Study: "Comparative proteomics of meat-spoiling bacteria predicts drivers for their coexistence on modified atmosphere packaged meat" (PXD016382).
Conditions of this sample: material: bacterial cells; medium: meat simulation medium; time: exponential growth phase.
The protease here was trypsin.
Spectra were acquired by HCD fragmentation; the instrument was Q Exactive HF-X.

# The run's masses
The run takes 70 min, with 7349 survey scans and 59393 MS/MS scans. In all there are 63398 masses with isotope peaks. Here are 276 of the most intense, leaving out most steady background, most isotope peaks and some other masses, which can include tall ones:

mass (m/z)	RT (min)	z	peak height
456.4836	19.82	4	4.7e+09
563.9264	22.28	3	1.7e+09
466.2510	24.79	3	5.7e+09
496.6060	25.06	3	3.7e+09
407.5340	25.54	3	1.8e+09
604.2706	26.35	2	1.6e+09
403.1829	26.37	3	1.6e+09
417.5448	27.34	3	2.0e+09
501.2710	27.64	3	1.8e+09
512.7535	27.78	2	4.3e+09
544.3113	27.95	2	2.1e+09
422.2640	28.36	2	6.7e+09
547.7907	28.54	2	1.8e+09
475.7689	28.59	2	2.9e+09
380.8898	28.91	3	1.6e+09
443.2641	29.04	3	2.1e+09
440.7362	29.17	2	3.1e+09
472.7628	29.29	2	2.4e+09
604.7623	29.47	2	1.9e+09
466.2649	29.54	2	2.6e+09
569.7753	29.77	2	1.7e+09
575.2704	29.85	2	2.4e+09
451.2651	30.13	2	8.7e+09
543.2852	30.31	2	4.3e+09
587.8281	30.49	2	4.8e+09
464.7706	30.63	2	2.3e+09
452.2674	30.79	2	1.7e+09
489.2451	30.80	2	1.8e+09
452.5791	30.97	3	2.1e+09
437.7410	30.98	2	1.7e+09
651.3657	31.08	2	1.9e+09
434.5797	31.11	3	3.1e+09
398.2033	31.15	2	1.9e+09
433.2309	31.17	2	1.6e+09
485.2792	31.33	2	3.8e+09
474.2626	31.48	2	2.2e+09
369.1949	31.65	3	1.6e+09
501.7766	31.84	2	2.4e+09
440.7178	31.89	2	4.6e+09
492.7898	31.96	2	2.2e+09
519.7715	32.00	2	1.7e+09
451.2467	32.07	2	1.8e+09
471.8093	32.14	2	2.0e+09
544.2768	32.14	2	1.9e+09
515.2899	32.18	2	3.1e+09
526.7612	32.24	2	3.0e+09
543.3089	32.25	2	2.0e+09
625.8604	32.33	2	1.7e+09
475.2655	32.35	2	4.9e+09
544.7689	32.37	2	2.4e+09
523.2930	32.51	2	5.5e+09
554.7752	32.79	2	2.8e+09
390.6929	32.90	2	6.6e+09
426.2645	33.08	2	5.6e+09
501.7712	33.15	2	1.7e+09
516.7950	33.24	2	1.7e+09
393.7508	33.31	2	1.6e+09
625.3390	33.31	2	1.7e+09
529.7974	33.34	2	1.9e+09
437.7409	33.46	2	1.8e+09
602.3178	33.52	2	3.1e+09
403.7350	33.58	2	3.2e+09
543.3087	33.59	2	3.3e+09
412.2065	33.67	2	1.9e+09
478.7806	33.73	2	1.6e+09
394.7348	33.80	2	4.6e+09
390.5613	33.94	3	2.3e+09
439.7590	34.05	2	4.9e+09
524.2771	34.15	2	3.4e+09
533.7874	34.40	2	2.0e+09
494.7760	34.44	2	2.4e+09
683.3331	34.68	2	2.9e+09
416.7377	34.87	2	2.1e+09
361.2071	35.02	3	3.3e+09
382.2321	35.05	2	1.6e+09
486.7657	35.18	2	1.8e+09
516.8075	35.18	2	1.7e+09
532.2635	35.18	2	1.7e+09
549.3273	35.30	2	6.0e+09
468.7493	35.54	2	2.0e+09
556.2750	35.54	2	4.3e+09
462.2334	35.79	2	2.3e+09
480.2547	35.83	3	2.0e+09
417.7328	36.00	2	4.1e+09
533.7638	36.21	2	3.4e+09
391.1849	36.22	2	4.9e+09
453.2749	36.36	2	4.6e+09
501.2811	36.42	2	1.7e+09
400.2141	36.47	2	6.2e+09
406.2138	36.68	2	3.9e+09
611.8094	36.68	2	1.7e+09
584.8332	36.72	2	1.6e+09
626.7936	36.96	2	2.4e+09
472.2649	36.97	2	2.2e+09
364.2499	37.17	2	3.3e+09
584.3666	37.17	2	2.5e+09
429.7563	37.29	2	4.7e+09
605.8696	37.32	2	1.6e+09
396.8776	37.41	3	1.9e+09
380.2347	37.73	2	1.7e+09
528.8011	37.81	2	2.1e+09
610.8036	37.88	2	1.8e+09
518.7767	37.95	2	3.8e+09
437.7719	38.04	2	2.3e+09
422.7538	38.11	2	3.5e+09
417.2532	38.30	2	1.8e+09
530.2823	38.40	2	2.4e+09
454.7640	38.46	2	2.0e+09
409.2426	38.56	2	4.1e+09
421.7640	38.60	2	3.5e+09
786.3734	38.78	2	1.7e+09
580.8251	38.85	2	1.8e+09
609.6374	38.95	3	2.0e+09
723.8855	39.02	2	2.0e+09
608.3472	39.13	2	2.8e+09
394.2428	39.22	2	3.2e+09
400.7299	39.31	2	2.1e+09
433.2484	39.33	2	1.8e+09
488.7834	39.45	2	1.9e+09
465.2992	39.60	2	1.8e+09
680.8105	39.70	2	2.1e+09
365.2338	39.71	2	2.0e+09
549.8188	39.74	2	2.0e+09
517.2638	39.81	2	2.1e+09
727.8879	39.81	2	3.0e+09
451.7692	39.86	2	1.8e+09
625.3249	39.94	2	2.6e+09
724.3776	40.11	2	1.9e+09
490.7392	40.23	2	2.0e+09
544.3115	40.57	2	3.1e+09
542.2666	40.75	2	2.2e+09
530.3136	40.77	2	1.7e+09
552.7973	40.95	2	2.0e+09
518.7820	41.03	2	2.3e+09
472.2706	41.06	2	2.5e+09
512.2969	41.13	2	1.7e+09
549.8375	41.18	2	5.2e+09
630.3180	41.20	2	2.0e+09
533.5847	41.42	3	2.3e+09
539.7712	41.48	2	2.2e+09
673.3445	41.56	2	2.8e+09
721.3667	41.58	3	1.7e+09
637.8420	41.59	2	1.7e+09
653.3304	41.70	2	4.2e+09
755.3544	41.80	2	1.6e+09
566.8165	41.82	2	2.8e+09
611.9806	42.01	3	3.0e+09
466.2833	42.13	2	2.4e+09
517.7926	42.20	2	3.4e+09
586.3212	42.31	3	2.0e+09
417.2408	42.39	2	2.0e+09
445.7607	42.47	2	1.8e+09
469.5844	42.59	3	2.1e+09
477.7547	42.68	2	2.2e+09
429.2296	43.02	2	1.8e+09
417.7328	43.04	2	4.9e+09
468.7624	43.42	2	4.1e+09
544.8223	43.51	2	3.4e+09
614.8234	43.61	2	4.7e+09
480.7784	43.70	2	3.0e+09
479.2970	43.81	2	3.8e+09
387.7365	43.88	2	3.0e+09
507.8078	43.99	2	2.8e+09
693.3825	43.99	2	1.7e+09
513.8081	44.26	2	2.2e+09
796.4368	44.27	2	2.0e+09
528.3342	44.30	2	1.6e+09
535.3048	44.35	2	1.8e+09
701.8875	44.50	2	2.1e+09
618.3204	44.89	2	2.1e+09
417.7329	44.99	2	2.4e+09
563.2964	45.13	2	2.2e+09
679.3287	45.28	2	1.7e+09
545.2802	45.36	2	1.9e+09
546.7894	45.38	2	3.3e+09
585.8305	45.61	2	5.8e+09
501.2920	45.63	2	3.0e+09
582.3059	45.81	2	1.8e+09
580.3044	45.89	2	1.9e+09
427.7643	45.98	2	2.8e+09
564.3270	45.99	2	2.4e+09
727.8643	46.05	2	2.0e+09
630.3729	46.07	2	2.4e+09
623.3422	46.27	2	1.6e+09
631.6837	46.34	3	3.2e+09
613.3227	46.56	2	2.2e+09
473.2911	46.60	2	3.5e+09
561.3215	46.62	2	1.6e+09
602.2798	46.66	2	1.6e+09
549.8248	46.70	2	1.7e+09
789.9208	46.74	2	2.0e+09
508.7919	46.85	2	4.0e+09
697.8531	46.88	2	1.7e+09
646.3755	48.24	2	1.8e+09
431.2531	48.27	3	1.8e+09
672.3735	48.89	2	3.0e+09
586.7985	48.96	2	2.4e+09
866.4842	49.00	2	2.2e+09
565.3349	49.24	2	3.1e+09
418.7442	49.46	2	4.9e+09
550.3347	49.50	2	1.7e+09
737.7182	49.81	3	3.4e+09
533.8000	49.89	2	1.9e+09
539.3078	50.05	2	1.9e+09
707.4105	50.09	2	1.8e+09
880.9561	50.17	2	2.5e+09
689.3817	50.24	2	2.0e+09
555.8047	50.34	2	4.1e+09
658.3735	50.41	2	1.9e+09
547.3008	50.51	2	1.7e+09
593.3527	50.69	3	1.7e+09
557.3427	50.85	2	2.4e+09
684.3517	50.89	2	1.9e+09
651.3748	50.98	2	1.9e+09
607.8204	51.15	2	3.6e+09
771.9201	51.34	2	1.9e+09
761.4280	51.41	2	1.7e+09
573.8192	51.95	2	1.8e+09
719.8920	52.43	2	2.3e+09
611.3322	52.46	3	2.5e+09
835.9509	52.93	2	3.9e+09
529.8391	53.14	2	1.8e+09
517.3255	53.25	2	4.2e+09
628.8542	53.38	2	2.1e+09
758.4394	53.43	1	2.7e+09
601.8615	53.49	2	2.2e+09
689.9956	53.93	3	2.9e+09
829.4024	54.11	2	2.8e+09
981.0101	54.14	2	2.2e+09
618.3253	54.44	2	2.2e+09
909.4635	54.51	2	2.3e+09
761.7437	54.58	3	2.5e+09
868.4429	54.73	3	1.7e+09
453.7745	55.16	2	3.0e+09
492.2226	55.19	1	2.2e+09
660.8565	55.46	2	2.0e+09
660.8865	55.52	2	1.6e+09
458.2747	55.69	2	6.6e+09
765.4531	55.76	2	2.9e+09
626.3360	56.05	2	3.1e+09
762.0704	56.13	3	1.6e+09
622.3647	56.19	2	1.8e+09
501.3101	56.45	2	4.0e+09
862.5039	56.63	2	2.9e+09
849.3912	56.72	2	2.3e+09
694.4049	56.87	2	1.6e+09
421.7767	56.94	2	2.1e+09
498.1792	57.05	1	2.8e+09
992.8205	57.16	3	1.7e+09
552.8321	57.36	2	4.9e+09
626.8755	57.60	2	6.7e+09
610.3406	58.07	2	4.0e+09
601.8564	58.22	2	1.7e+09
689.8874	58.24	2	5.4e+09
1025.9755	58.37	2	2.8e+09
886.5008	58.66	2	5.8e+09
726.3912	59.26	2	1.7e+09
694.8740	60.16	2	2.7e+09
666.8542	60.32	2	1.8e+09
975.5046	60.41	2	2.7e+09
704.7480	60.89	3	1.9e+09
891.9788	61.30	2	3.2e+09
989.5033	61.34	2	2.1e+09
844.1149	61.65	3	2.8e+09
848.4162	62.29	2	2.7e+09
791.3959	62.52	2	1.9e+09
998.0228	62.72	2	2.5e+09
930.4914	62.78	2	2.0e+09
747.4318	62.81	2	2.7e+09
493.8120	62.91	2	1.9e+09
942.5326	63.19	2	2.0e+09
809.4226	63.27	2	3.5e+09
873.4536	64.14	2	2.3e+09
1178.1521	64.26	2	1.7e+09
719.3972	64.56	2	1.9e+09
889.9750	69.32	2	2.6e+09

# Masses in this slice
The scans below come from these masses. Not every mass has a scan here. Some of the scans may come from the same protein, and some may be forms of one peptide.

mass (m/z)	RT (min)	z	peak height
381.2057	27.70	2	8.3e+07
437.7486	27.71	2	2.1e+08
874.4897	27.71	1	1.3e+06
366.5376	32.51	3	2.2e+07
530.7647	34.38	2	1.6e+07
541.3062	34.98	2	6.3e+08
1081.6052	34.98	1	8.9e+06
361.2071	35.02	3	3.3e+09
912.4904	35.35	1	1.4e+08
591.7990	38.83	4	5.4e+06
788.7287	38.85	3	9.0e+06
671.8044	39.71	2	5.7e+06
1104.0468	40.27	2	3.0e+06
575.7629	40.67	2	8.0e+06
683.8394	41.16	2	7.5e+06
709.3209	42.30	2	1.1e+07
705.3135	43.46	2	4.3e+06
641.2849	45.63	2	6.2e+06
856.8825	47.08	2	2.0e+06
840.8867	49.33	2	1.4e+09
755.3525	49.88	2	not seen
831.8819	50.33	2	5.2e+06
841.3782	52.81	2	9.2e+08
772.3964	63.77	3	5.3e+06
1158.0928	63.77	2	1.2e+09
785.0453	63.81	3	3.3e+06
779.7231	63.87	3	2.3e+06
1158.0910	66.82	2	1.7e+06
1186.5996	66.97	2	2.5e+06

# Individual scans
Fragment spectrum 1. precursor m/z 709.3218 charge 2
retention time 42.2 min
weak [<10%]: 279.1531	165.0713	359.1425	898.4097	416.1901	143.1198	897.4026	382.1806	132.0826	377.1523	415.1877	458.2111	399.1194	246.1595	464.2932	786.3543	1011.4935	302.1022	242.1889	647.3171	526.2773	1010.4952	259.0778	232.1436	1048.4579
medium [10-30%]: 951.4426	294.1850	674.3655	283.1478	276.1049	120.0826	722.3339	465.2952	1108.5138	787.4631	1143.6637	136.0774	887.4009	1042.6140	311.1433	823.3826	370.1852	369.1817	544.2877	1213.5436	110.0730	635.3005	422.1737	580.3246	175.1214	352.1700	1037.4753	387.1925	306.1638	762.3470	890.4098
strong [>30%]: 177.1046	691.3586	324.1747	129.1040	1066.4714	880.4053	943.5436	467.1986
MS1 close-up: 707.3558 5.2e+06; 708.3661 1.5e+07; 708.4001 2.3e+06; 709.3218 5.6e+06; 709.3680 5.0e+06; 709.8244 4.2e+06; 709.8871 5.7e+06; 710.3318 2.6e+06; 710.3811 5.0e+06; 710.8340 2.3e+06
Annotated peaks: {"120.0826": "imm. F", "175.1214": "y1", "177.1046": "a1", "246.1595": "y2", "276.1049": "int GMS", "324.1747": "a2", "352.1700": "b2", "467.1986": "b3", "635.3005": "y7", "722.3339": "y8", "823.3826": "y9", "880.4053": "y10", "951.4426": "y11", "1048.4579": "y12-18", "1066.4714": "y12", "1213.5436": "y13"}
Suggested sequence: [+57.0215]-FFDAGTSGGMSGAR
ID confidence: 80%
Other contenders: other, 20%
Source protein: 6-phosphogluconate dehydrogenase, decarboxylating (gnd, A0A9Q3XT22), if the peptide is right

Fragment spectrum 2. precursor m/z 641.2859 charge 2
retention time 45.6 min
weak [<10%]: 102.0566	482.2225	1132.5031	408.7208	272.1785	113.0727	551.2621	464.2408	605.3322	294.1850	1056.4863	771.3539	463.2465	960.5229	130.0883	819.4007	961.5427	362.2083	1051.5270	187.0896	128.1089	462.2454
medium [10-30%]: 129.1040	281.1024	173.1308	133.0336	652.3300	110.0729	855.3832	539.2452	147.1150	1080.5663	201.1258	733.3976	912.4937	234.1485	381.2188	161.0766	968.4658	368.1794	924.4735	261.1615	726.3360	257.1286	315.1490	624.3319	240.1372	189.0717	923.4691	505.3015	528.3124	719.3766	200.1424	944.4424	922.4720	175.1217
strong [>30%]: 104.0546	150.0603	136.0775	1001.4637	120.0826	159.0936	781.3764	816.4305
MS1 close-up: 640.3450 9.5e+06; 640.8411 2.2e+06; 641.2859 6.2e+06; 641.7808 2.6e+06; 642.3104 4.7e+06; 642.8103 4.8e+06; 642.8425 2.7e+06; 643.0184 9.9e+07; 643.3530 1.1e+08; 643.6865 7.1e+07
Annotated peaks: {"102.0566": "imm. E", "104.0546": "imm. M", "110.0729": "imm. H", "136.0775": "imm. Y", "150.0603": "y1", "281.1024": "y2", "368.1794": "b3", "482.2225": "b4", "539.2452": "b5", "624.3319": "a6", "652.3300": "b6", "781.3764": "b7", "944.4424": "b8", "1001.4637": "b9", "1132.5031": "b10"}
Suggested sequence: MVHNGIEYGMM
ID confidence: 99%
Source protein: 6-phosphogluconate dehydrogenase, decarboxylating (gnd, A0A9Q3XT22)

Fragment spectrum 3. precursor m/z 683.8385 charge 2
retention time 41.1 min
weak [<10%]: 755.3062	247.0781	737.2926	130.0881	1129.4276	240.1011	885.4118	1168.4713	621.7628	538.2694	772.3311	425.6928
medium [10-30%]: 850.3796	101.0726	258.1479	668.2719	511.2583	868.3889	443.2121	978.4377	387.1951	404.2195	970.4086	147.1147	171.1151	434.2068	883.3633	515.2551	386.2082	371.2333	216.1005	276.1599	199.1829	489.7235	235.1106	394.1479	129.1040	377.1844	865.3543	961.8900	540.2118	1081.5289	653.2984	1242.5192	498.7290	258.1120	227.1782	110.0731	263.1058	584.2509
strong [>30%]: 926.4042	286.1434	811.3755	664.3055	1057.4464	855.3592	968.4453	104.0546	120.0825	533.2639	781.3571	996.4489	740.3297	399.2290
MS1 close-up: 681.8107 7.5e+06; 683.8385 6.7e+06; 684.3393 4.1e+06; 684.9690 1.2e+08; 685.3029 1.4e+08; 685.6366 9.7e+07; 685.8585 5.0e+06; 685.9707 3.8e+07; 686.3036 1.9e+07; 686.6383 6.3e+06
Annotated peaks: {"129.1040": "y1-18", "130.0881": "y1-17", "147.1147": "y1", "258.1479": "a3", "286.1434": "b3", "371.2333": "a4", "399.2290": "b4", "511.2583": "y4", "740.3297": "y7", "855.3592": "y8", "968.4453": "y9", "1081.5289": "y10"}
Suggested sequence: GDIIIDGGN[+0.9840]SNYK
ID confidence: 95%
Source protein: 6-phosphogluconate dehydrogenase, decarboxylating (gnd, A0A9Q3XT22)

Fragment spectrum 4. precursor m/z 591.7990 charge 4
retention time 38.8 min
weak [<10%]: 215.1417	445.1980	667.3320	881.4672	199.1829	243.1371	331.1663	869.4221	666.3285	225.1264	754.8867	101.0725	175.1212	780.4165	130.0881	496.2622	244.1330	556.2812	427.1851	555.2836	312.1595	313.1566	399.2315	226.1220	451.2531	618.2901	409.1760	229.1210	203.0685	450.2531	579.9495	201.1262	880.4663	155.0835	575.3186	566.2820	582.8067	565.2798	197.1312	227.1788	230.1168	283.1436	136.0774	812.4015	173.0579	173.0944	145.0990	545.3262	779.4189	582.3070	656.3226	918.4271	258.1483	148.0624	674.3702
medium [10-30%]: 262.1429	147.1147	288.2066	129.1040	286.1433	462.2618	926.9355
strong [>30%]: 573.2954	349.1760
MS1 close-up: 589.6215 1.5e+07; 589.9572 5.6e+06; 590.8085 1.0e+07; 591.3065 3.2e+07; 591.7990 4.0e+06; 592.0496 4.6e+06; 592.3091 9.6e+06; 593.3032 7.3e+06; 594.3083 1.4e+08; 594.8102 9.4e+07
Annotated peaks: {"101.0725": "imm. Q", "136.0774": "imm. Y", "173.0579": "b2", "175.1212": "y1", "258.1483": "a3", "286.1433": "b3", "399.2315": "b4", "451.2531": "y7^2+", "545.3262": "y4", "579.9495": "y15^3+", "618.2901": "y16^3+", "674.3702": "y5", "754.8867": "y12^2+", "812.4015": "y13^2+", "869.4221": "y15^2+", "918.4271": "y16-17^2+", "926.9355": "y16^2+"}
Suggested sequence: GDIIIDGGN[+0.9840]SNYKDNLEQNKR
ID confidence: 85%
Other contenders: other, 15%
Source protein: 6-phosphogluconate dehydrogenase, decarboxylating (gnd, A0A9Q3XT22)

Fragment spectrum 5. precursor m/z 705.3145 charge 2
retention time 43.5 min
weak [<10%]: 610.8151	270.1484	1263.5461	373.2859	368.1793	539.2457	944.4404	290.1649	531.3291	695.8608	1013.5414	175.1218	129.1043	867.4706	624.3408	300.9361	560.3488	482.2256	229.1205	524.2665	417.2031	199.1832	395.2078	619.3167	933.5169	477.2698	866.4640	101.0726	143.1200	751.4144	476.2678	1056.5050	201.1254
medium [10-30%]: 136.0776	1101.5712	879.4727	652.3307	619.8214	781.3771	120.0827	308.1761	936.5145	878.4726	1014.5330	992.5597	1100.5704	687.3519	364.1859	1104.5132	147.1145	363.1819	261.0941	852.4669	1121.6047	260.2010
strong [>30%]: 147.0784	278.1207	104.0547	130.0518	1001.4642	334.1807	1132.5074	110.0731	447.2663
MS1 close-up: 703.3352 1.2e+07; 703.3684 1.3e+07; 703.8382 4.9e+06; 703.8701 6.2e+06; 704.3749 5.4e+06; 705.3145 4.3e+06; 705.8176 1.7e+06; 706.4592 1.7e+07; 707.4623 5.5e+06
Relative to scan 2, this peptide measures about 128.06 Da heavier. Shared peaks include scan 2's b3, b4, b5, b6, b7, b8, b9 and b10. Shifted by that mass: scan 2's y1 to 278.1207 (y2 here).
Annotated peaks: {"101.0726": "imm. Q", "104.0547": "imm. M", "110.0731": "imm. H", "130.0518": "y1-17", "136.0776": "imm. Y", "147.0784": "y1", "261.0941": "y2-17", "278.1207": "y2", "368.1793": "b3", "482.2256": "b4", "539.2457": "b5", "624.3408": "a6", "652.3307": "b6", "781.3771": "b7", "944.4404": "b8", "1001.4642": "b9", "1104.5132": "a10", "1132.5074": "b10", "1263.5461": "b11"}
Suggested sequence: MVHNGIEYGMMQ
ID confidence: 99%
Source protein: 6-phosphogluconate dehydrogenase, decarboxylating (gnd, A0A9Q3XT22)

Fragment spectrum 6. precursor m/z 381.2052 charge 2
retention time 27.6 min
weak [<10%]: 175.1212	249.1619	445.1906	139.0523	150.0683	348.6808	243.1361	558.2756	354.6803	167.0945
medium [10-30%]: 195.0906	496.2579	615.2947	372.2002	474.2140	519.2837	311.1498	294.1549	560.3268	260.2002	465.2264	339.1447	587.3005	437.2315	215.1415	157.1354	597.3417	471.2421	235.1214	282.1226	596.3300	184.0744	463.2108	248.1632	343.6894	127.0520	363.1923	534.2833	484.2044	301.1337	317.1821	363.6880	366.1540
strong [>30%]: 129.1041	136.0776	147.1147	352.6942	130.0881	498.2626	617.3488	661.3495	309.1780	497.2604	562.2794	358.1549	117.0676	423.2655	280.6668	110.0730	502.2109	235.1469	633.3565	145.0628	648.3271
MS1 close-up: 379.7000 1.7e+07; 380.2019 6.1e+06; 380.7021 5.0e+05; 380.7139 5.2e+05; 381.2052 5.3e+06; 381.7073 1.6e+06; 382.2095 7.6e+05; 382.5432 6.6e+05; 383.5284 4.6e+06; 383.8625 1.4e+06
Annotated peaks: {"110.0730": "imm. H", "117.0676": "a2", "127.0520": "b2-18", "129.1041": "y1-18", "130.0881": "y1-17", "136.0776": "imm. Y", "145.0628": "b2", "147.1147": "y1", "167.0945": "int GH-28", "184.0744": "b3-18", "195.0906": "int GH", "260.2002": "y2", "280.6668": "y4^2+", "282.1226": "int SGH", "301.1337": "int HY", "309.1780": "y5^2+", "311.1498": "a4", "339.1447": "b4", "343.6894": "y6-18^2+", "352.6942": "y6^2+", "358.1549": "int GHY", "372.2002": "p-18^2+", "423.2655": "y3", "445.1906": "int SGHY", "471.2421": "int GHYL", "474.2140": "a5", "484.2044": "b5-18", "502.2109": "b5", "560.3268": "y4", "587.3005": "a6", "615.2947": "b6", "617.3488": "y5"}
Suggested sequence: GSGHYLK
ID confidence: 99%
Source protein: 6-phosphogluconate dehydrogenase, decarboxylating (gnd, A0A9Q3XT22)

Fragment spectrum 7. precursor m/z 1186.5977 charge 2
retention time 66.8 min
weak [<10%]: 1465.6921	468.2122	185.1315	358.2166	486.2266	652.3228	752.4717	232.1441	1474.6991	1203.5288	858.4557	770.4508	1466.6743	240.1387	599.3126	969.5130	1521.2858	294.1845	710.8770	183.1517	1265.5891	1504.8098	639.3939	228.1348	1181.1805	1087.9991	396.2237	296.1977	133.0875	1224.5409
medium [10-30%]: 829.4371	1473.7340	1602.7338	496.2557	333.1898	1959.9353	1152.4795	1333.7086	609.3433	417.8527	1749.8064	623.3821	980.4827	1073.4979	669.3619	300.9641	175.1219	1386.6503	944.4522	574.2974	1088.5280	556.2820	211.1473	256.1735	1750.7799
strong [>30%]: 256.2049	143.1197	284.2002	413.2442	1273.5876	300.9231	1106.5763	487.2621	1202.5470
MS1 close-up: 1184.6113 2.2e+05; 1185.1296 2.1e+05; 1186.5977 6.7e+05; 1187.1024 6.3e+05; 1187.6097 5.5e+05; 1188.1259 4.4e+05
Annotated peaks: {"143.1197": "a1", "175.1219": "y1", "183.1517": "int PL-28", "185.1315": "int IA", "211.1473": "int PL", "232.1441": "y2", "256.2049": "a2", "284.2002": "b2", "333.1898": "y3", "358.2166": "int PLF", "413.2442": "b3", "487.2621": "int EPLF", "496.2557": "y4", "609.3433": "y5", "623.3821": "b5", "770.4508": "b6", "829.4371": "y7", "944.4522": "y8", "980.4827": "y17^2+", "1073.4979": "y9", "1202.5470": "y10", "1273.5876": "y11", "1386.6503": "y12", "1602.7338": "y14", "1749.8064": "y15", "1959.9353": "y17"}
Suggested sequence: [+57.0215]-IIEPLFESIAEEDGYLYTGR
ID confidence: 70%
Other contenders: other, 30%
Source protein: 6-phosphogluconate dehydrogenase, decarboxylating (gnd, A0A9Q3XT22), if the peptide is right

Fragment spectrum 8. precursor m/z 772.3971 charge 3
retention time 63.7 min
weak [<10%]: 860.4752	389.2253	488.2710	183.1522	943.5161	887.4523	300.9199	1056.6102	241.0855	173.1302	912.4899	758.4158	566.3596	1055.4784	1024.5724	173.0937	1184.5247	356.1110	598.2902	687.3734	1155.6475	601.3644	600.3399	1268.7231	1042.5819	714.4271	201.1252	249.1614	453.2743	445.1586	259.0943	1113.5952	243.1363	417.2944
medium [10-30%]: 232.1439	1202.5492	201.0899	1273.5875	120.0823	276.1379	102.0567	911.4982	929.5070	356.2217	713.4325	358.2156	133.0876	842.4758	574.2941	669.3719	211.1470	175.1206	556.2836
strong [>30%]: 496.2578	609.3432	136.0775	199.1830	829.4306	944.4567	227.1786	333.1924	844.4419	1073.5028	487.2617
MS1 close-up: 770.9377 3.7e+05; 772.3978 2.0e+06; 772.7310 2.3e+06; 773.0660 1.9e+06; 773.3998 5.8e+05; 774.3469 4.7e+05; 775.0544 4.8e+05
Annotated peaks: {"102.0567": "imm. E", "120.0823": "imm. F", "136.0775": "imm. Y", "173.0937": "int AE-28", "173.1302": "int SI-28", "175.1206": "y1", "183.1522": "int PL-28", "199.1830": "a2", "201.0899": "int AE", "201.1252": "int SI", "211.1470": "int PL", "227.1786": "b2", "232.1439": "y2", "241.0855": "int EE-18", "243.1363": "int IE", "259.0943": "int EE", "333.1924": "y3", "356.2217": "b3", "358.2156": "int PLF", "445.1586": "int AEED", "453.2743": "b4", "487.2617": "int EPLF", "496.2578": "y4", "566.3596": "b5", "574.2941": "int PLFES", "609.3432": "y5", "713.4325": "b6", "829.4306": "y7", "842.4758": "b7", "911.4982": "b8-18", "929.5070": "b8", "944.4567": "y8", "1024.5724": "b9-18", "1042.5819": "b9", "1073.5028": "y9", "1184.5247": "y10-18", "1202.5492": "y10", "1273.5875": "y11"}
Suggested sequence: IIEPLFESIAEEDGYLYTGR
ID confidence: 99%
Source protein: 6-phosphogluconate dehydrogenase, decarboxylating (gnd, A0A9Q3XT22)

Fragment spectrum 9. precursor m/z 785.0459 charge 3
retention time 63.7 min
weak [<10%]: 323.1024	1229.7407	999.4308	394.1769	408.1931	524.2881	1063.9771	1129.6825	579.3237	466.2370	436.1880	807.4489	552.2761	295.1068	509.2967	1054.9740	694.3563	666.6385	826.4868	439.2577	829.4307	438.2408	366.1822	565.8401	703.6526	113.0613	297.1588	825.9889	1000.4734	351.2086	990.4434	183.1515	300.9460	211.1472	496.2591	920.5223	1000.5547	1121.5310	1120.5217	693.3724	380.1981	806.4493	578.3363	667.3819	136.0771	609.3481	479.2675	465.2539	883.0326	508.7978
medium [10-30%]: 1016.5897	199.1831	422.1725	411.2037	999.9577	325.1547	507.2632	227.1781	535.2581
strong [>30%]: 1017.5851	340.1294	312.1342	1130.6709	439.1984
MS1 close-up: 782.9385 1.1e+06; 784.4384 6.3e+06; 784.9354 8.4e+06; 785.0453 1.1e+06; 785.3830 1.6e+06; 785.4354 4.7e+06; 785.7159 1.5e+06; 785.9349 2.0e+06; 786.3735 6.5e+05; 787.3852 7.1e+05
Annotated peaks: {"136.0771": "imm. Y", "199.1831": "a2", "227.1781": "b2", "496.2591": "y4", "609.3481": "y5", "666.6385": "y17^3+", "829.4307": "y7", "990.4434": "y17-18^2+", "1054.9740": "y18-18^2+", "1063.9771": "y18^2+", "1120.5217": "y19^2+"}
Suggested sequence: IIEPLFESIAEEDGYLYTGR + a calcium ion in place of two protons (+37.947 Da) (site open)
ID confidence: 40%
Other contenders: other, 60%
Source protein: 6-phosphogluconate dehydrogenase, decarboxylating (gnd, A0A9Q3XT22), if the peptide is right

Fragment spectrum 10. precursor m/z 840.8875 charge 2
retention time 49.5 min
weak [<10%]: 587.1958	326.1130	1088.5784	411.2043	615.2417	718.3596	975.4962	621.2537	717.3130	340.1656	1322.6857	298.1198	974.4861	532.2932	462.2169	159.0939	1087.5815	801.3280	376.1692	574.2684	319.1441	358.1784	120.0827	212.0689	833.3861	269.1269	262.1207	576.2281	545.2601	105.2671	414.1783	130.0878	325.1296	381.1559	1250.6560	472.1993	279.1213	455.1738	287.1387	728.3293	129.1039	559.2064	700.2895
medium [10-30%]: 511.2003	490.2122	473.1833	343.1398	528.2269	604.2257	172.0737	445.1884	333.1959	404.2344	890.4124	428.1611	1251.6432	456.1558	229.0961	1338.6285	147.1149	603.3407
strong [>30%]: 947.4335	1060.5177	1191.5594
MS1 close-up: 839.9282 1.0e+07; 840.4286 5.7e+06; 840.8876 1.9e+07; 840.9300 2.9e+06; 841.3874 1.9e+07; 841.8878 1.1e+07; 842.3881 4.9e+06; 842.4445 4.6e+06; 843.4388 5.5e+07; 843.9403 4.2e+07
Annotated peaks: {"120.0827": "imm. F", "129.1039": "y1-18", "130.0878": "y1-17", "147.1149": "y1", "159.0939": "imm. W", "172.0737": "b2", "212.0689": "b3-17", "229.0961": "b3", "262.1207": "int NF", "279.1213": "int FM", "319.1441": "int GNF", "325.1296": "b4-18", "326.1130": "b4-17", "333.1959": "y2", "343.1398": "b4", "404.2344": "y3", "462.2169": "a5", "472.1993": "b5-18", "473.1833": "b5-17", "490.2122": "b5", "532.2932": "y4", "604.2257": "b6-17", "621.2537": "b6", "717.3130": "b7-17", "718.3596": "y6", "833.3861": "y7", "890.4124": "y8", "947.4335": "y9", "1060.5177": "y10", "1191.5594": "y11", "1338.6285": "y12"}
Suggested sequence: NGGNFMIGGDDAQAWK
ID confidence: 99%
Source protein: 6-phosphogluconate dehydrogenase, decarboxylating (gnd, A0A9Q3XT22)
Apparently also in the isolation window: AGGTAAYIDAENALDVK [z=2] - b4 287.1387, b5 358.1784, y9 974.4861, y10 1087.5815

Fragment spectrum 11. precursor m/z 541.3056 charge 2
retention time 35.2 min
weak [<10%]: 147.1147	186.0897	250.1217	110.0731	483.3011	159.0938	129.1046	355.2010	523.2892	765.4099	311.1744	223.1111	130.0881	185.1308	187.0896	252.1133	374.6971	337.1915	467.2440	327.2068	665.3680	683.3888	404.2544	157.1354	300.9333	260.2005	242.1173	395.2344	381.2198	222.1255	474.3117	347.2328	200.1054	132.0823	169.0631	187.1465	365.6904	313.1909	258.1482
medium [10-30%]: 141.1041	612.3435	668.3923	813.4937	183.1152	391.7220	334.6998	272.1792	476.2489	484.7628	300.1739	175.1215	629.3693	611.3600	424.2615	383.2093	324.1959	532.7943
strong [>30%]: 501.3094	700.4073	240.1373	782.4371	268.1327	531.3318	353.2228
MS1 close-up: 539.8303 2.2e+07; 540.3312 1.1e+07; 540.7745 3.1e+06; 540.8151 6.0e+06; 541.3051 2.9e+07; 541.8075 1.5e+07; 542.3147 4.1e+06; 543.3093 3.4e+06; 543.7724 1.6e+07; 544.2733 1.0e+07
Annotated peaks: {"110.0731": "imm. H", "159.0938": "imm. W", "175.1215": "y1", "272.1792": "a2", "300.1739": "b2", "334.6998": "y6^2+", "383.2093": "y7-17^2+", "391.7220": "y7^2+", "474.3117": "y4", "476.2489": "y8-17^2+", "484.7628": "y8^2+", "531.3318": "y5", "532.7943": "p-17^2+", "668.3923": "y6", "765.4099": "y7-17", "782.4371": "y7"}
Suggested sequence: LWNHGSVIR
ID confidence: 99%
Source protein: 6-phosphogluconate dehydrogenase, decarboxylating (gnd, A0A9Q3XT22)

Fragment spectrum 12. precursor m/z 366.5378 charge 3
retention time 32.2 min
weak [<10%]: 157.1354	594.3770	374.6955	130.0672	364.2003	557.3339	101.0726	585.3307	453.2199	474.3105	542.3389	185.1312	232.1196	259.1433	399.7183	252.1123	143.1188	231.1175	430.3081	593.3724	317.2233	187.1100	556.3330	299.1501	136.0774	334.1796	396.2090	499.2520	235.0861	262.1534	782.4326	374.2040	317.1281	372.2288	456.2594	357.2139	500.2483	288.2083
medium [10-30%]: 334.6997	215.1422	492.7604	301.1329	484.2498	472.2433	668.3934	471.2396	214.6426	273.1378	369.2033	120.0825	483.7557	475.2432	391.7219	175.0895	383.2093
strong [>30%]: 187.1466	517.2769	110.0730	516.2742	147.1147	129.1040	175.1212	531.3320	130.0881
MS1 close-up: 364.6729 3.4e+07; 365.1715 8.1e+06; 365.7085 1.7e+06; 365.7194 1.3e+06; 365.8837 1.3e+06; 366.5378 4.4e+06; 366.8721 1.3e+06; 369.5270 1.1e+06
Relative to scan 11, this peptide measures about 15.99 Da heavier. Recurring here: that scan's y1, y4, y5, y6, y6^2+, y7 and y7^2+. Moved by the same mass, divided by the ion's charge: scan 11's y8^2+ to 492.7604.
Annotated peaks: {"110.0730": "imm. H", "175.1212": "y1", "288.2083": "y2", "334.6997": "y6^2+", "383.2093": "y7-17^2+", "391.7219": "y7^2+", "474.3105": "y4", "483.7557": "y8-18^2+", "484.2498": "y8-17^2+", "492.7604": "y8^2+", "531.3320": "y5", "668.3934": "y6", "782.4326": "y7"}
Suggested sequence: LW[+15.9949]NHGSVIR
ID confidence: 90%
Source protein: 6-phosphogluconate dehydrogenase, decarboxylating (gnd, A0A9Q3XT22)

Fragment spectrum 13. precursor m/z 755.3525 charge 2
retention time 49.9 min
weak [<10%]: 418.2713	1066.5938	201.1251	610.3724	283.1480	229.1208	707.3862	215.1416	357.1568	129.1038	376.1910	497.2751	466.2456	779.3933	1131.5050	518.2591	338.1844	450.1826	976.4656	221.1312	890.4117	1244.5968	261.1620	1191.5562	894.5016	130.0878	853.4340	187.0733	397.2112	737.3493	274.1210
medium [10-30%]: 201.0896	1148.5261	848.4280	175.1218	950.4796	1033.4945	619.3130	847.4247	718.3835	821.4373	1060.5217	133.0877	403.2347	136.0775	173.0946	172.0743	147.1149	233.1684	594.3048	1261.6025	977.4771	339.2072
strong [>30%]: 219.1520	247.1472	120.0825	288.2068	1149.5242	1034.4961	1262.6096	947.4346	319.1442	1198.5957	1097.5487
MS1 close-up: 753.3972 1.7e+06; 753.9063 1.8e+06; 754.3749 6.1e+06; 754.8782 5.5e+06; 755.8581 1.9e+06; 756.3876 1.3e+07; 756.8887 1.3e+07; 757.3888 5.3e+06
Compared with scan 10, the neutral mass is about 171.07 Da lighter. Shared peaks include that scan's y1, y8, y9, y10 and y11. Shifted by that mass: that scan's b4 to 172.0743 (b2 here), b5 to 319.1442 (b3 here), b6 to 450.1826 (b4 here).
Annotated peaks: {"120.0825": "imm. F", "129.1038": "y1-18", "130.0878": "y1-17", "147.1149": "y1", "172.0743": "b2", "319.1442": "b3", "450.1826": "b4", "890.4117": "y8", "947.4346": "y9", "1060.5217": "y10", "1191.5562": "y11"}
Suggested sequence: GNFMIGGDDAQAWK
ID confidence: 90%
Source protein: 6-phosphogluconate dehydrogenase, decarboxylating (gnd, A0A9Q3XT22)

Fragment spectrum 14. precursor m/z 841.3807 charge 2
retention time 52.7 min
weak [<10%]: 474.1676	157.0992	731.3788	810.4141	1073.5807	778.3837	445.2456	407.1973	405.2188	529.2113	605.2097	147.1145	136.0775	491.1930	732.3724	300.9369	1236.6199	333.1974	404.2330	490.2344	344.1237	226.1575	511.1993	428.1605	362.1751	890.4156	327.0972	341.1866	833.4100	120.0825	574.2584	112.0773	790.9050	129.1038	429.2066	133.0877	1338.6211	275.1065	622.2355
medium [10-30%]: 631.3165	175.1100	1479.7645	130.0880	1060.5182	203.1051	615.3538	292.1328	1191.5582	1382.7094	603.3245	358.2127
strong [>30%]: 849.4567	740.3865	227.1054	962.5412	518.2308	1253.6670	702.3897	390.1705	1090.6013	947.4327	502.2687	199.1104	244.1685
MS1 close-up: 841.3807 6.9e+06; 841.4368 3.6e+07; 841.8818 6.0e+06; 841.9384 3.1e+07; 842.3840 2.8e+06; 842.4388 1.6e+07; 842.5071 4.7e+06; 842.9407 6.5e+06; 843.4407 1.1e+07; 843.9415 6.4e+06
Against scan 10, this peptide measures about 0.99 Da heavier. The peaks in common include scan 10's y1, y2, y3, y8, y9, y10, y11 and y12. Shifted by that mass: scan 10's b4 to 344.1237, b5 to 491.1930, b6 to 622.2355.
Annotated peaks: {"120.0825": "imm. F", "129.1038": "y1-18", "130.0880": "y1-17", "147.1145": "y1", "327.0972": "b4-17", "333.1974": "y2", "344.1237": "b4", "404.2330": "y3", "474.1676": "b5-17", "491.1930": "b5", "605.2097": "b6-17", "622.2355": "b6", "890.4156": "y8", "947.4327": "y9", "1060.5182": "y10", "1191.5582": "y11", "1338.6211": "y12"}
Suggested sequence: N[+0.9840]GGNFMIGGDDAQAWK
ID confidence: 60%
Other contenders: NGGN[+0.9840]FMIGGDDAQAWK, 20%; other, 20%
The doubt is over which residue is modified.
Source protein: 6-phosphogluconate dehydrogenase, decarboxylating (gnd, A0A9Q3XT22), if the peptide is right

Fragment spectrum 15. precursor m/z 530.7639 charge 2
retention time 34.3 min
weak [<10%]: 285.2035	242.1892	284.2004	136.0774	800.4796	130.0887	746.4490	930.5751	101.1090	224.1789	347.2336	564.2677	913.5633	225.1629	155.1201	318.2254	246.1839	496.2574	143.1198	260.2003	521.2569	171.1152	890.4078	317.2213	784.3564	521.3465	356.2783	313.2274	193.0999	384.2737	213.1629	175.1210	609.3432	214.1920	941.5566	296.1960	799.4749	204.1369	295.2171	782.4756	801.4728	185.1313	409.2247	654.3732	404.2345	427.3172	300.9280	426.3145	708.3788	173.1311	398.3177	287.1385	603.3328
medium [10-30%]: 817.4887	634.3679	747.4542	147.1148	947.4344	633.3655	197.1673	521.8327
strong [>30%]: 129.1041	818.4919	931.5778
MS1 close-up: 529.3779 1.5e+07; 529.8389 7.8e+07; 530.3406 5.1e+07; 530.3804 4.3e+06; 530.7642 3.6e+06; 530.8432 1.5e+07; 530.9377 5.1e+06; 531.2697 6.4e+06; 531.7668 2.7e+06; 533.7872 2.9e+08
Against scan 13, the neutral mass is about 449.18 Da lighter. Recurring here: that scan's y1, y8 and y9.
Annotated peaks: {"101.1090": "imm. K", "129.1041": "y1-18", "130.0887": "y1-17", "143.1198": "a2", "147.1148": "y1", "171.1152": "b2", "404.2345": "y3", "603.3328": "y5", "890.4078": "y8", "947.4344": "y9"}
Suggested sequence: IGGDDAQAWK
ID confidence: 80%
Other contenders: other, 20%
Source protein: 6-phosphogluconate dehydrogenase, decarboxylating (gnd, A0A9Q3XT22), if the peptide is right

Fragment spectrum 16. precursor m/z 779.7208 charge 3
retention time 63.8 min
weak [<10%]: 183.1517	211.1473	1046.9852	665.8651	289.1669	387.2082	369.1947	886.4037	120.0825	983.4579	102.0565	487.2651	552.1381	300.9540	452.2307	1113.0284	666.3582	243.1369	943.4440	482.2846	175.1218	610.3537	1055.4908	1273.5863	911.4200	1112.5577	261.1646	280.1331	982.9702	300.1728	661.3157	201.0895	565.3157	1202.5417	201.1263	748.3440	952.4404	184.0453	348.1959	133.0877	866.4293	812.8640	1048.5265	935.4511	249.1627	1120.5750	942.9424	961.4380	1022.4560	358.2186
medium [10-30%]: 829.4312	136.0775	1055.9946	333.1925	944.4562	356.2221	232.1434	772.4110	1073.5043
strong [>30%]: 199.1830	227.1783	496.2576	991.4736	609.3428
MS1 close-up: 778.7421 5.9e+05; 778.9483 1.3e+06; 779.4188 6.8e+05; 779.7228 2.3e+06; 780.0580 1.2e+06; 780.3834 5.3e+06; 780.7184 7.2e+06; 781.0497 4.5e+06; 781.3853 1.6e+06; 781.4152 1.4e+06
Relative to scan 8, this peptide measures about 21.97 Da heavier. Recurring here: scan 8's y3, y4, y5, y7, y8, y9, y10 and y11.
Annotated peaks: {"102.0565": "imm. E", "120.0825": "imm. F", "136.0775": "imm. Y", "175.1218": "y1", "183.1517": "int PL-28", "199.1830": "a2", "201.0895": "int AE", "201.1263": "int SI", "211.1473": "int PL", "227.1783": "b2", "232.1434": "y2", "243.1369": "int IE", "261.1646": "int LF", "333.1925": "y3", "356.2221": "b3", "358.2186": "int PLF", "496.2576": "y4", "609.3428": "y5", "661.3157": "y17^3+", "772.4110": "y6", "812.8640": "y14^2+", "829.4312": "y7", "886.4037": "y15^2+", "942.9424": "y16^2+", "943.4440": "y16^2+ isotope", "944.4562": "y8", "991.4736": "y17^2+", "1046.9852": "y18-18^2+", "1055.4908": "y9-18", "1055.9946": "y18^2+", "1073.5043": "y9", "1202.5417": "y10", "1273.5863": "y11"}
Suggested sequence: IIEPLFESIAEEDGYLYTGR with a sodium ion in place of a proton (+21.982 Da) (unlocalised)
ID confidence: 90%
Source protein: 6-phosphogluconate dehydrogenase, decarboxylating (gnd, A0A9Q3XT22)

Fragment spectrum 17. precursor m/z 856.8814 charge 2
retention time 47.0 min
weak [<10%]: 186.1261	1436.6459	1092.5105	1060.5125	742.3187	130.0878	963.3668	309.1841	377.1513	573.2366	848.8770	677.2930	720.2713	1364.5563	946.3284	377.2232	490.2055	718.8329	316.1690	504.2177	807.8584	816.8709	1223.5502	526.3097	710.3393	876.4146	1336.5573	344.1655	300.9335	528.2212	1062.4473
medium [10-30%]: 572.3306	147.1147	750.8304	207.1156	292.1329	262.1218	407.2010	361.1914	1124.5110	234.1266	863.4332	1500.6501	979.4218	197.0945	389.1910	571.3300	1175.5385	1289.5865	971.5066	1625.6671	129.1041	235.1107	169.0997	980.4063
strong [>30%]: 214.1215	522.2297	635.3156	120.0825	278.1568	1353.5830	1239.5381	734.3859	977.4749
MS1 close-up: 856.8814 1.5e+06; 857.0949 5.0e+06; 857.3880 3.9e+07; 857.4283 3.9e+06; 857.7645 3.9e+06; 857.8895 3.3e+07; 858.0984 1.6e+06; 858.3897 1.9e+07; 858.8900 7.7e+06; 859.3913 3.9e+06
Annotated peaks: {"120.0825": "imm. F", "129.1041": "y1-18", "130.0878": "y1-17", "147.1147": "y1", "490.2055": "b5", "635.3156": "y5", "677.2930": "y12-17^2+", "979.4218": "y9", "1092.5105": "y10", "1223.5502": "y11", "1353.5830": "y12-17"}
Suggested sequence: NGGNFMIGGDDAQAW[+31.9898]K
ID confidence: 30%
Other contenders: other, 70%
Source protein: 6-phosphogluconate dehydrogenase, decarboxylating (gnd, A0A9Q3XT22), if the peptide is right

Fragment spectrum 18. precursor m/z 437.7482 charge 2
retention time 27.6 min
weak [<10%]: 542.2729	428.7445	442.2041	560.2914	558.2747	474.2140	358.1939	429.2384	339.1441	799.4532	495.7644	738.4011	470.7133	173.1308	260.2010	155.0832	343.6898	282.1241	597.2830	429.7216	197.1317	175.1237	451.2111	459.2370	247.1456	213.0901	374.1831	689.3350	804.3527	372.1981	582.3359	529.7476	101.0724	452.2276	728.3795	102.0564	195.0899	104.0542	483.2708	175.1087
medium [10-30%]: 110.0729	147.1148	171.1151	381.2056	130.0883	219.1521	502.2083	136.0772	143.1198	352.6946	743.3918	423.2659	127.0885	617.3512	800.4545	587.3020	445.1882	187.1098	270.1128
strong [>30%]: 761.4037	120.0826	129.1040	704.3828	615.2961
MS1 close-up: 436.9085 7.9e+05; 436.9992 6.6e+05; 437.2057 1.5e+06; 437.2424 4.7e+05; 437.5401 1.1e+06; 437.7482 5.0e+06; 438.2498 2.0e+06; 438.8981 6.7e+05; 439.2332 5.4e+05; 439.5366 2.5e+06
Against scan 6, the neutral mass is about 113.09 Da heavier. The two peak together, so the shorter may have broken off the longer in the ion source. Shared peaks include that scan's y1, y2, y3, y5 and y6^2+. Moved by the same mass: scan 6's b4 to 452.2276 (b5 here), b5 to 615.2961 (b6 here), b6 to 728.3795 (b7 here).
Annotated peaks: {"110.0729": "imm. H", "129.1040": "y1-18", "130.0883": "y1-17", "136.0772": "imm. Y", "143.1198": "a2", "147.1148": "y1", "171.1151": "b2", "195.0899": "int GH", "260.2010": "y2", "282.1241": "int SGH", "339.1441": "int GSGH", "343.6898": "y6-18^2+", "352.6946": "y6^2+", "372.1981": "y7-18^2+", "381.2056": "y7^2+", "423.2659": "y3", "428.7445": "p-18^2+", "429.2384": "p-17^2+", "445.1882": "int SGHY", "452.2276": "b5", "587.3020": "a6", "597.2830": "b6-18", "615.2961": "b6", "617.3512": "y5", "704.3828": "y6", "728.3795": "b7", "743.3918": "y7-18", "761.4037": "y7"}
Suggested sequence: LGSGHYLK
ID confidence: 99%
Source protein: 6-phosphogluconate dehydrogenase, decarboxylating (gnd, A0A9Q3XT22)

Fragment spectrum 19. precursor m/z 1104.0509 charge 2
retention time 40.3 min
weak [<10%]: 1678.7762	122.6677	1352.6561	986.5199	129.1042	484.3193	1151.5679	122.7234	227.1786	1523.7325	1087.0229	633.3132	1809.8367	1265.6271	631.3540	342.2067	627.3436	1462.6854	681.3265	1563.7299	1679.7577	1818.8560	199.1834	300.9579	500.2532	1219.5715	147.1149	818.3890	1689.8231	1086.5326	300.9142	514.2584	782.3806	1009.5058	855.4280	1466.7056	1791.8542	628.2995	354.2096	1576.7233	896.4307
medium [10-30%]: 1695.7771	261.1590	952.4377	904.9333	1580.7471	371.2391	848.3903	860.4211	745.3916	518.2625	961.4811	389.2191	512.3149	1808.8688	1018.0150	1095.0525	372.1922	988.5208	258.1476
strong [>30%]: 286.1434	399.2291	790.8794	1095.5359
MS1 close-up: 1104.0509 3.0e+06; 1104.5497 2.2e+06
Against scan 4, this peptide measures about 157.08 Da lighter. Shared peaks include that scan's b3 and b4. Shifted by that mass, divided by the ion's charge: scan 4's y15^2+ to 790.8794 (y14^2+ here), y16^2+ to 848.3903 (y15^2+ here).
Annotated peaks: {"129.1042": "y1-18", "147.1149": "y1", "199.1834": "int II-28", "227.1786": "int II", "258.1476": "a3", "261.1590": "y2", "286.1434": "b3", "342.2067": "int DII", "372.1922": "y3-17", "389.2191": "y3", "399.2291": "b4", "484.3193": "a5", "500.2532": "y4-18", "512.3149": "b5", "518.2625": "y4", "627.3436": "b6", "631.3540": "y5", "633.3132": "y10^2+", "745.3916": "y6", "790.8794": "y14^2+", "848.3903": "y15^2+", "855.4280": "b9", "860.4211": "y7", "896.4307": "y16-17^2+", "904.9333": "y16^2+", "961.4811": "y17^2+", "988.5208": "y8", "1009.5058": "y18-17^2+", "1018.0150": "y18^2+", "1095.0525": "p-18^2+", "1095.5359": "p-17^2+", "1151.5679": "y9", "1219.5715": "b12", "1265.6271": "y10", "1352.6561": "y11", "1462.6854": "b14", "1466.7056": "y12", "1523.7325": "y13", "1563.7299": "y14-17", "1576.7233": "b15", "1580.7471": "y14", "1689.8231": "b16", "1695.7771": "y15", "1791.8542": "y16-17", "1808.8688": "y16", "1818.8560": "b17"}
Suggested sequence: GDIIIDGGNSNYKDNLEQNK
ID confidence: 99%
Source protein: 6-phosphogluconate dehydrogenase, decarboxylating (gnd, A0A9Q3XT22)

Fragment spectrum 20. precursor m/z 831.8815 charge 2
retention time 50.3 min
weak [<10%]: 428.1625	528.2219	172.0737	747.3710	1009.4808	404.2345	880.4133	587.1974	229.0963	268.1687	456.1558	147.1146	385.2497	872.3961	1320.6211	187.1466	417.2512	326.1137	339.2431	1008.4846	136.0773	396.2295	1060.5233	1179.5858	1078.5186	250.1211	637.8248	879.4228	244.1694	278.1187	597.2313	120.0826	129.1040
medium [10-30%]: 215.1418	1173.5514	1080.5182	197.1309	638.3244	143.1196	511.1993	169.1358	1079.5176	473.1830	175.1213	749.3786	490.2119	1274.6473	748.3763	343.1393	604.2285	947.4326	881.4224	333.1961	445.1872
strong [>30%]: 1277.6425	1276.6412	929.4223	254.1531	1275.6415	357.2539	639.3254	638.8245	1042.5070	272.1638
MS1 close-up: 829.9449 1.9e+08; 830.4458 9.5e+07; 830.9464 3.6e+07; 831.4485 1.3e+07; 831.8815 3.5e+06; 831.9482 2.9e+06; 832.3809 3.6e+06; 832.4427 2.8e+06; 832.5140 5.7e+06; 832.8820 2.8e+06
Annotated peaks: -
Suggested sequence: unknown

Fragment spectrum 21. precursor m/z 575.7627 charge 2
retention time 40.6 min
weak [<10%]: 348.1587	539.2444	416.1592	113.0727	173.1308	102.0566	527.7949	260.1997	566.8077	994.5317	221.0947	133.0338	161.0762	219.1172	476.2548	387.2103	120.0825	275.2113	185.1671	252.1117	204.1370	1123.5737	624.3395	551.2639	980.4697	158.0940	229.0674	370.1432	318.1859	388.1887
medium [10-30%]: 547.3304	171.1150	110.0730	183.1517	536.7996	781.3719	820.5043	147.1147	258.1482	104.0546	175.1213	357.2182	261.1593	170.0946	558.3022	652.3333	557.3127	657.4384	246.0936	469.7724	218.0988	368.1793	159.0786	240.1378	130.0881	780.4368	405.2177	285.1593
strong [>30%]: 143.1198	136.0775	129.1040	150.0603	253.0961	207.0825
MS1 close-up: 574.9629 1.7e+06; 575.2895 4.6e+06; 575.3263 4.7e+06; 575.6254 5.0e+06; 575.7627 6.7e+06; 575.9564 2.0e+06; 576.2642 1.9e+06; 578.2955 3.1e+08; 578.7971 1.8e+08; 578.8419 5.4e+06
Compared with scan 2, this peptide measures about 131.05 Da lighter. Shared peaks include that scan's b3, b5, b6, b7 and y1.
Annotated peaks: {"102.0566": "imm. E", "104.0546": "imm. M", "110.0730": "imm. H", "136.0775": "imm. Y", "150.0603": "y1", "207.0825": "y2", "285.1593": "int NGI", "368.1793": "b3", "370.1432": "y3", "539.2444": "b5", "624.3395": "a6", "652.3333": "b6", "781.3719": "b7"}
Suggested sequence: MVHNGIEYGM
ID confidence: 99%
Source protein: 6-phosphogluconate dehydrogenase, decarboxylating (gnd, A0A9Q3XT22)

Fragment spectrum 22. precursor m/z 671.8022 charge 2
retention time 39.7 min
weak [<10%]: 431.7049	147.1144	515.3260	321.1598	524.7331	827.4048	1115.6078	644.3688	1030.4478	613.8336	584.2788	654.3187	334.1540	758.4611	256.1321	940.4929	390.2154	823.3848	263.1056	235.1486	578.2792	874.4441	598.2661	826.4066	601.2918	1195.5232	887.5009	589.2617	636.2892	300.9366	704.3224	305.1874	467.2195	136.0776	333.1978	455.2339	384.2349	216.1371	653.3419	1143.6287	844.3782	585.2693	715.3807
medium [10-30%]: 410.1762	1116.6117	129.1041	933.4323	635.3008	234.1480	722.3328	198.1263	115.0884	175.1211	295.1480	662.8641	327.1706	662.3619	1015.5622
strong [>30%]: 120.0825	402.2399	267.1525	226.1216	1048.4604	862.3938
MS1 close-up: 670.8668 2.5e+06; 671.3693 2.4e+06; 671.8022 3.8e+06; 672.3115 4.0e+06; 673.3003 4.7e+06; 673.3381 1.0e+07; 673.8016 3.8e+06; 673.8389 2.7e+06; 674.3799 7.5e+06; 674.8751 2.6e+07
Annotated peaks: {"120.0825": "imm. F", "175.1211": "y1", "263.1056": "int FD", "267.1525": "a2", "295.1480": "b2", "390.2154": "y4", "410.1762": "b3", "431.7049": "y10^2+", "467.2195": "y11^2+", "524.7331": "y12^2+", "578.2792": "y6", "589.2617": "y13-18^2+", "598.2661": "y13^2+", "635.3008": "y7", "704.3224": "y8-18", "722.3328": "y8", "844.3782": "y10-18", "862.3938": "y10", "933.4323": "y11", "1030.4478": "y12-18", "1048.4604": "y12", "1195.5232": "y13"}
Suggested sequence: FFDAGT[-18.0106]SGGMSGAR
ID confidence: 60%
Other contenders: other, 40%
Source protein: 6-phosphogluconate dehydrogenase, decarboxylating (gnd, A0A9Q3XT22), if the peptide is right

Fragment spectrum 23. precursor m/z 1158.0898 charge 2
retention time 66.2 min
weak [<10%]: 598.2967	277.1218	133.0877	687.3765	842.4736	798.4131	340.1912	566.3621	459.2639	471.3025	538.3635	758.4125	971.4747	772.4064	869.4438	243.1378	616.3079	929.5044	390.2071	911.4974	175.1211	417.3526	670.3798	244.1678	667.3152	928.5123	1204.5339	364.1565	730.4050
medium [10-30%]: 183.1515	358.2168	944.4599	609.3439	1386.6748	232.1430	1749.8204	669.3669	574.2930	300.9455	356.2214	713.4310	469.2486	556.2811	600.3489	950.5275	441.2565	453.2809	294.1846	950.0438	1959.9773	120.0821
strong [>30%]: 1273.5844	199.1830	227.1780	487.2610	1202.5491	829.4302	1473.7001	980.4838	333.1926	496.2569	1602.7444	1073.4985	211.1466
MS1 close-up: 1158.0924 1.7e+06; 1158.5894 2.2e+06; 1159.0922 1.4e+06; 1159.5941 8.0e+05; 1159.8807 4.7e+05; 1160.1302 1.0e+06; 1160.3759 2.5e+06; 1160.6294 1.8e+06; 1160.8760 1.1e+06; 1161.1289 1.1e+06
The same neutral mass as scan 8, in a different charge state, but 2 min later. The peaks in common include scan 8's y3, y4, y5, y7, y8, y9, y10 and y11.
Annotated peaks: {"120.0821": "imm. F", "175.1211": "y1", "183.1515": "int PL-28", "199.1830": "a2", "211.1466": "int PL", "227.1780": "b2", "232.1430": "y2", "243.1378": "int IE", "277.1218": "int FE", "333.1926": "y3", "340.1912": "int IEP", "356.2214": "b3", "358.2168": "int PLF", "364.1565": "int FES", "390.2071": "int LFE", "453.2809": "b4", "487.2610": "int EPLF", "496.2569": "y4", "538.3635": "a5", "566.3621": "b5", "574.2930": "int PLFES", "609.3439": "y5", "687.3765": "int PLFESI", "713.4310": "b6", "772.4064": "y6", "829.4302": "y7", "842.4736": "b7", "911.4974": "b8-18", "929.5044": "b8", "944.4599": "y8", "971.4747": "y17-18^2+", "980.4838": "y17^2+", "1073.4985": "y9", "1202.5491": "y10", "1273.5844": "y11", "1386.6748": "y12", "1473.7001": "y13", "1602.7444": "y14", "1749.8204": "y15", "1959.9773": "y17"}
Suggested sequence: IIEPLFESIAEEDGYLYTGR
ID confidence: 99%
Source protein: 6-phosphogluconate dehydrogenase, decarboxylating (gnd, A0A9Q3XT22)

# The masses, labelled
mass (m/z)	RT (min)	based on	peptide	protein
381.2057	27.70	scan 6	GSGHYLK	gnd
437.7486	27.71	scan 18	LGSGHYLK	gnd
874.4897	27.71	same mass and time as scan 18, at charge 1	LGSGHYLK	gnd
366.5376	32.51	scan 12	LW[+15.9949]NHGSVIR	gnd
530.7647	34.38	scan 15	IGGDDAQAWK (uncertain)	gnd, if the peptide is right
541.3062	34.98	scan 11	LWNHGSVIR	gnd
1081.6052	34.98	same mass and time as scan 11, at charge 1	LWNHGSVIR	gnd
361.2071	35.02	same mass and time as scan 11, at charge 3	LWNHGSVIR	gnd
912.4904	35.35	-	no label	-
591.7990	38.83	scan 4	GDIIIDGGN[+0.9840]SNYKDNLEQNKR	gnd
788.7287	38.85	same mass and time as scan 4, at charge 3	GDIIIDGGN[+0.9840]SNYKDNLEQNKR	gnd
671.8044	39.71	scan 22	FFDAGT[-18.0106]SGGMSGAR (uncertain)	gnd, if the peptide is right
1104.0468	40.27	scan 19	GDIIIDGGNSNYKDNLEQNK	gnd
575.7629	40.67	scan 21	MVHNGIEYGM	gnd
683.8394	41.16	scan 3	GDIIIDGGN[+0.9840]SNYK	gnd
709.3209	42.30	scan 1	[+57.0215]-FFDAGTSGGMSGAR (uncertain)	gnd, if the peptide is right
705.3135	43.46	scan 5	MVHNGIEYGMMQ	gnd
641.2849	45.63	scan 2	MVHNGIEYGMM	gnd
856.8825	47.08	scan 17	NGGNFMIGGDDAQAW[+31.9898]K (only a guess)	gnd, if the peptide is right
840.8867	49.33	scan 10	NGGNFMIGGDDAQAWK	gnd
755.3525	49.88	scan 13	GNFMIGGDDAQAWK	gnd
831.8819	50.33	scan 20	no label	-
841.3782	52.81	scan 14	N[+0.9840]GGNFMIGGDDAQAWK (uncertain)	gnd, if the peptide is right
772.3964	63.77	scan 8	IIEPLFESIAEEDGYLYTGR	gnd
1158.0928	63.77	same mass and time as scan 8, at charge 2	IIEPLFESIAEEDGYLYTGR	gnd
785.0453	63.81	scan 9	IIEPLFESIAEEDGYLYTGR and a calcium ion in place of two protons (+37.947 Da), position not fixed by the fragments (only a guess)	gnd, if the peptide is right
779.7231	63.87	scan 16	IIEPLFESIAEEDGYLYTGR with a sodium ion in place of a proton (+21.982 Da) (unlocalised)	gnd
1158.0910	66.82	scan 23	IIEPLFESIAEEDGYLYTGR	gnd
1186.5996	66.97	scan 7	[+57.0215]-IIEPLFESIAEEDGYLYTGR (uncertain)	gnd, if the peptide is right

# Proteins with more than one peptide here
- Scans 2, 3, 4, 5, 6, 8, 10, 11, 12, 13, 16, 18, 19, 21 and 23: 12 peptides of 6-phosphogluconate dehydrogenase, decarboxylating (gnd, A0A9Q3XT22). These scans cover residues 89-109, 131-186 and 210-218 of its 302 residues. Scans 1, 7, 9, 14, 15, 17 and 22 may belong here too.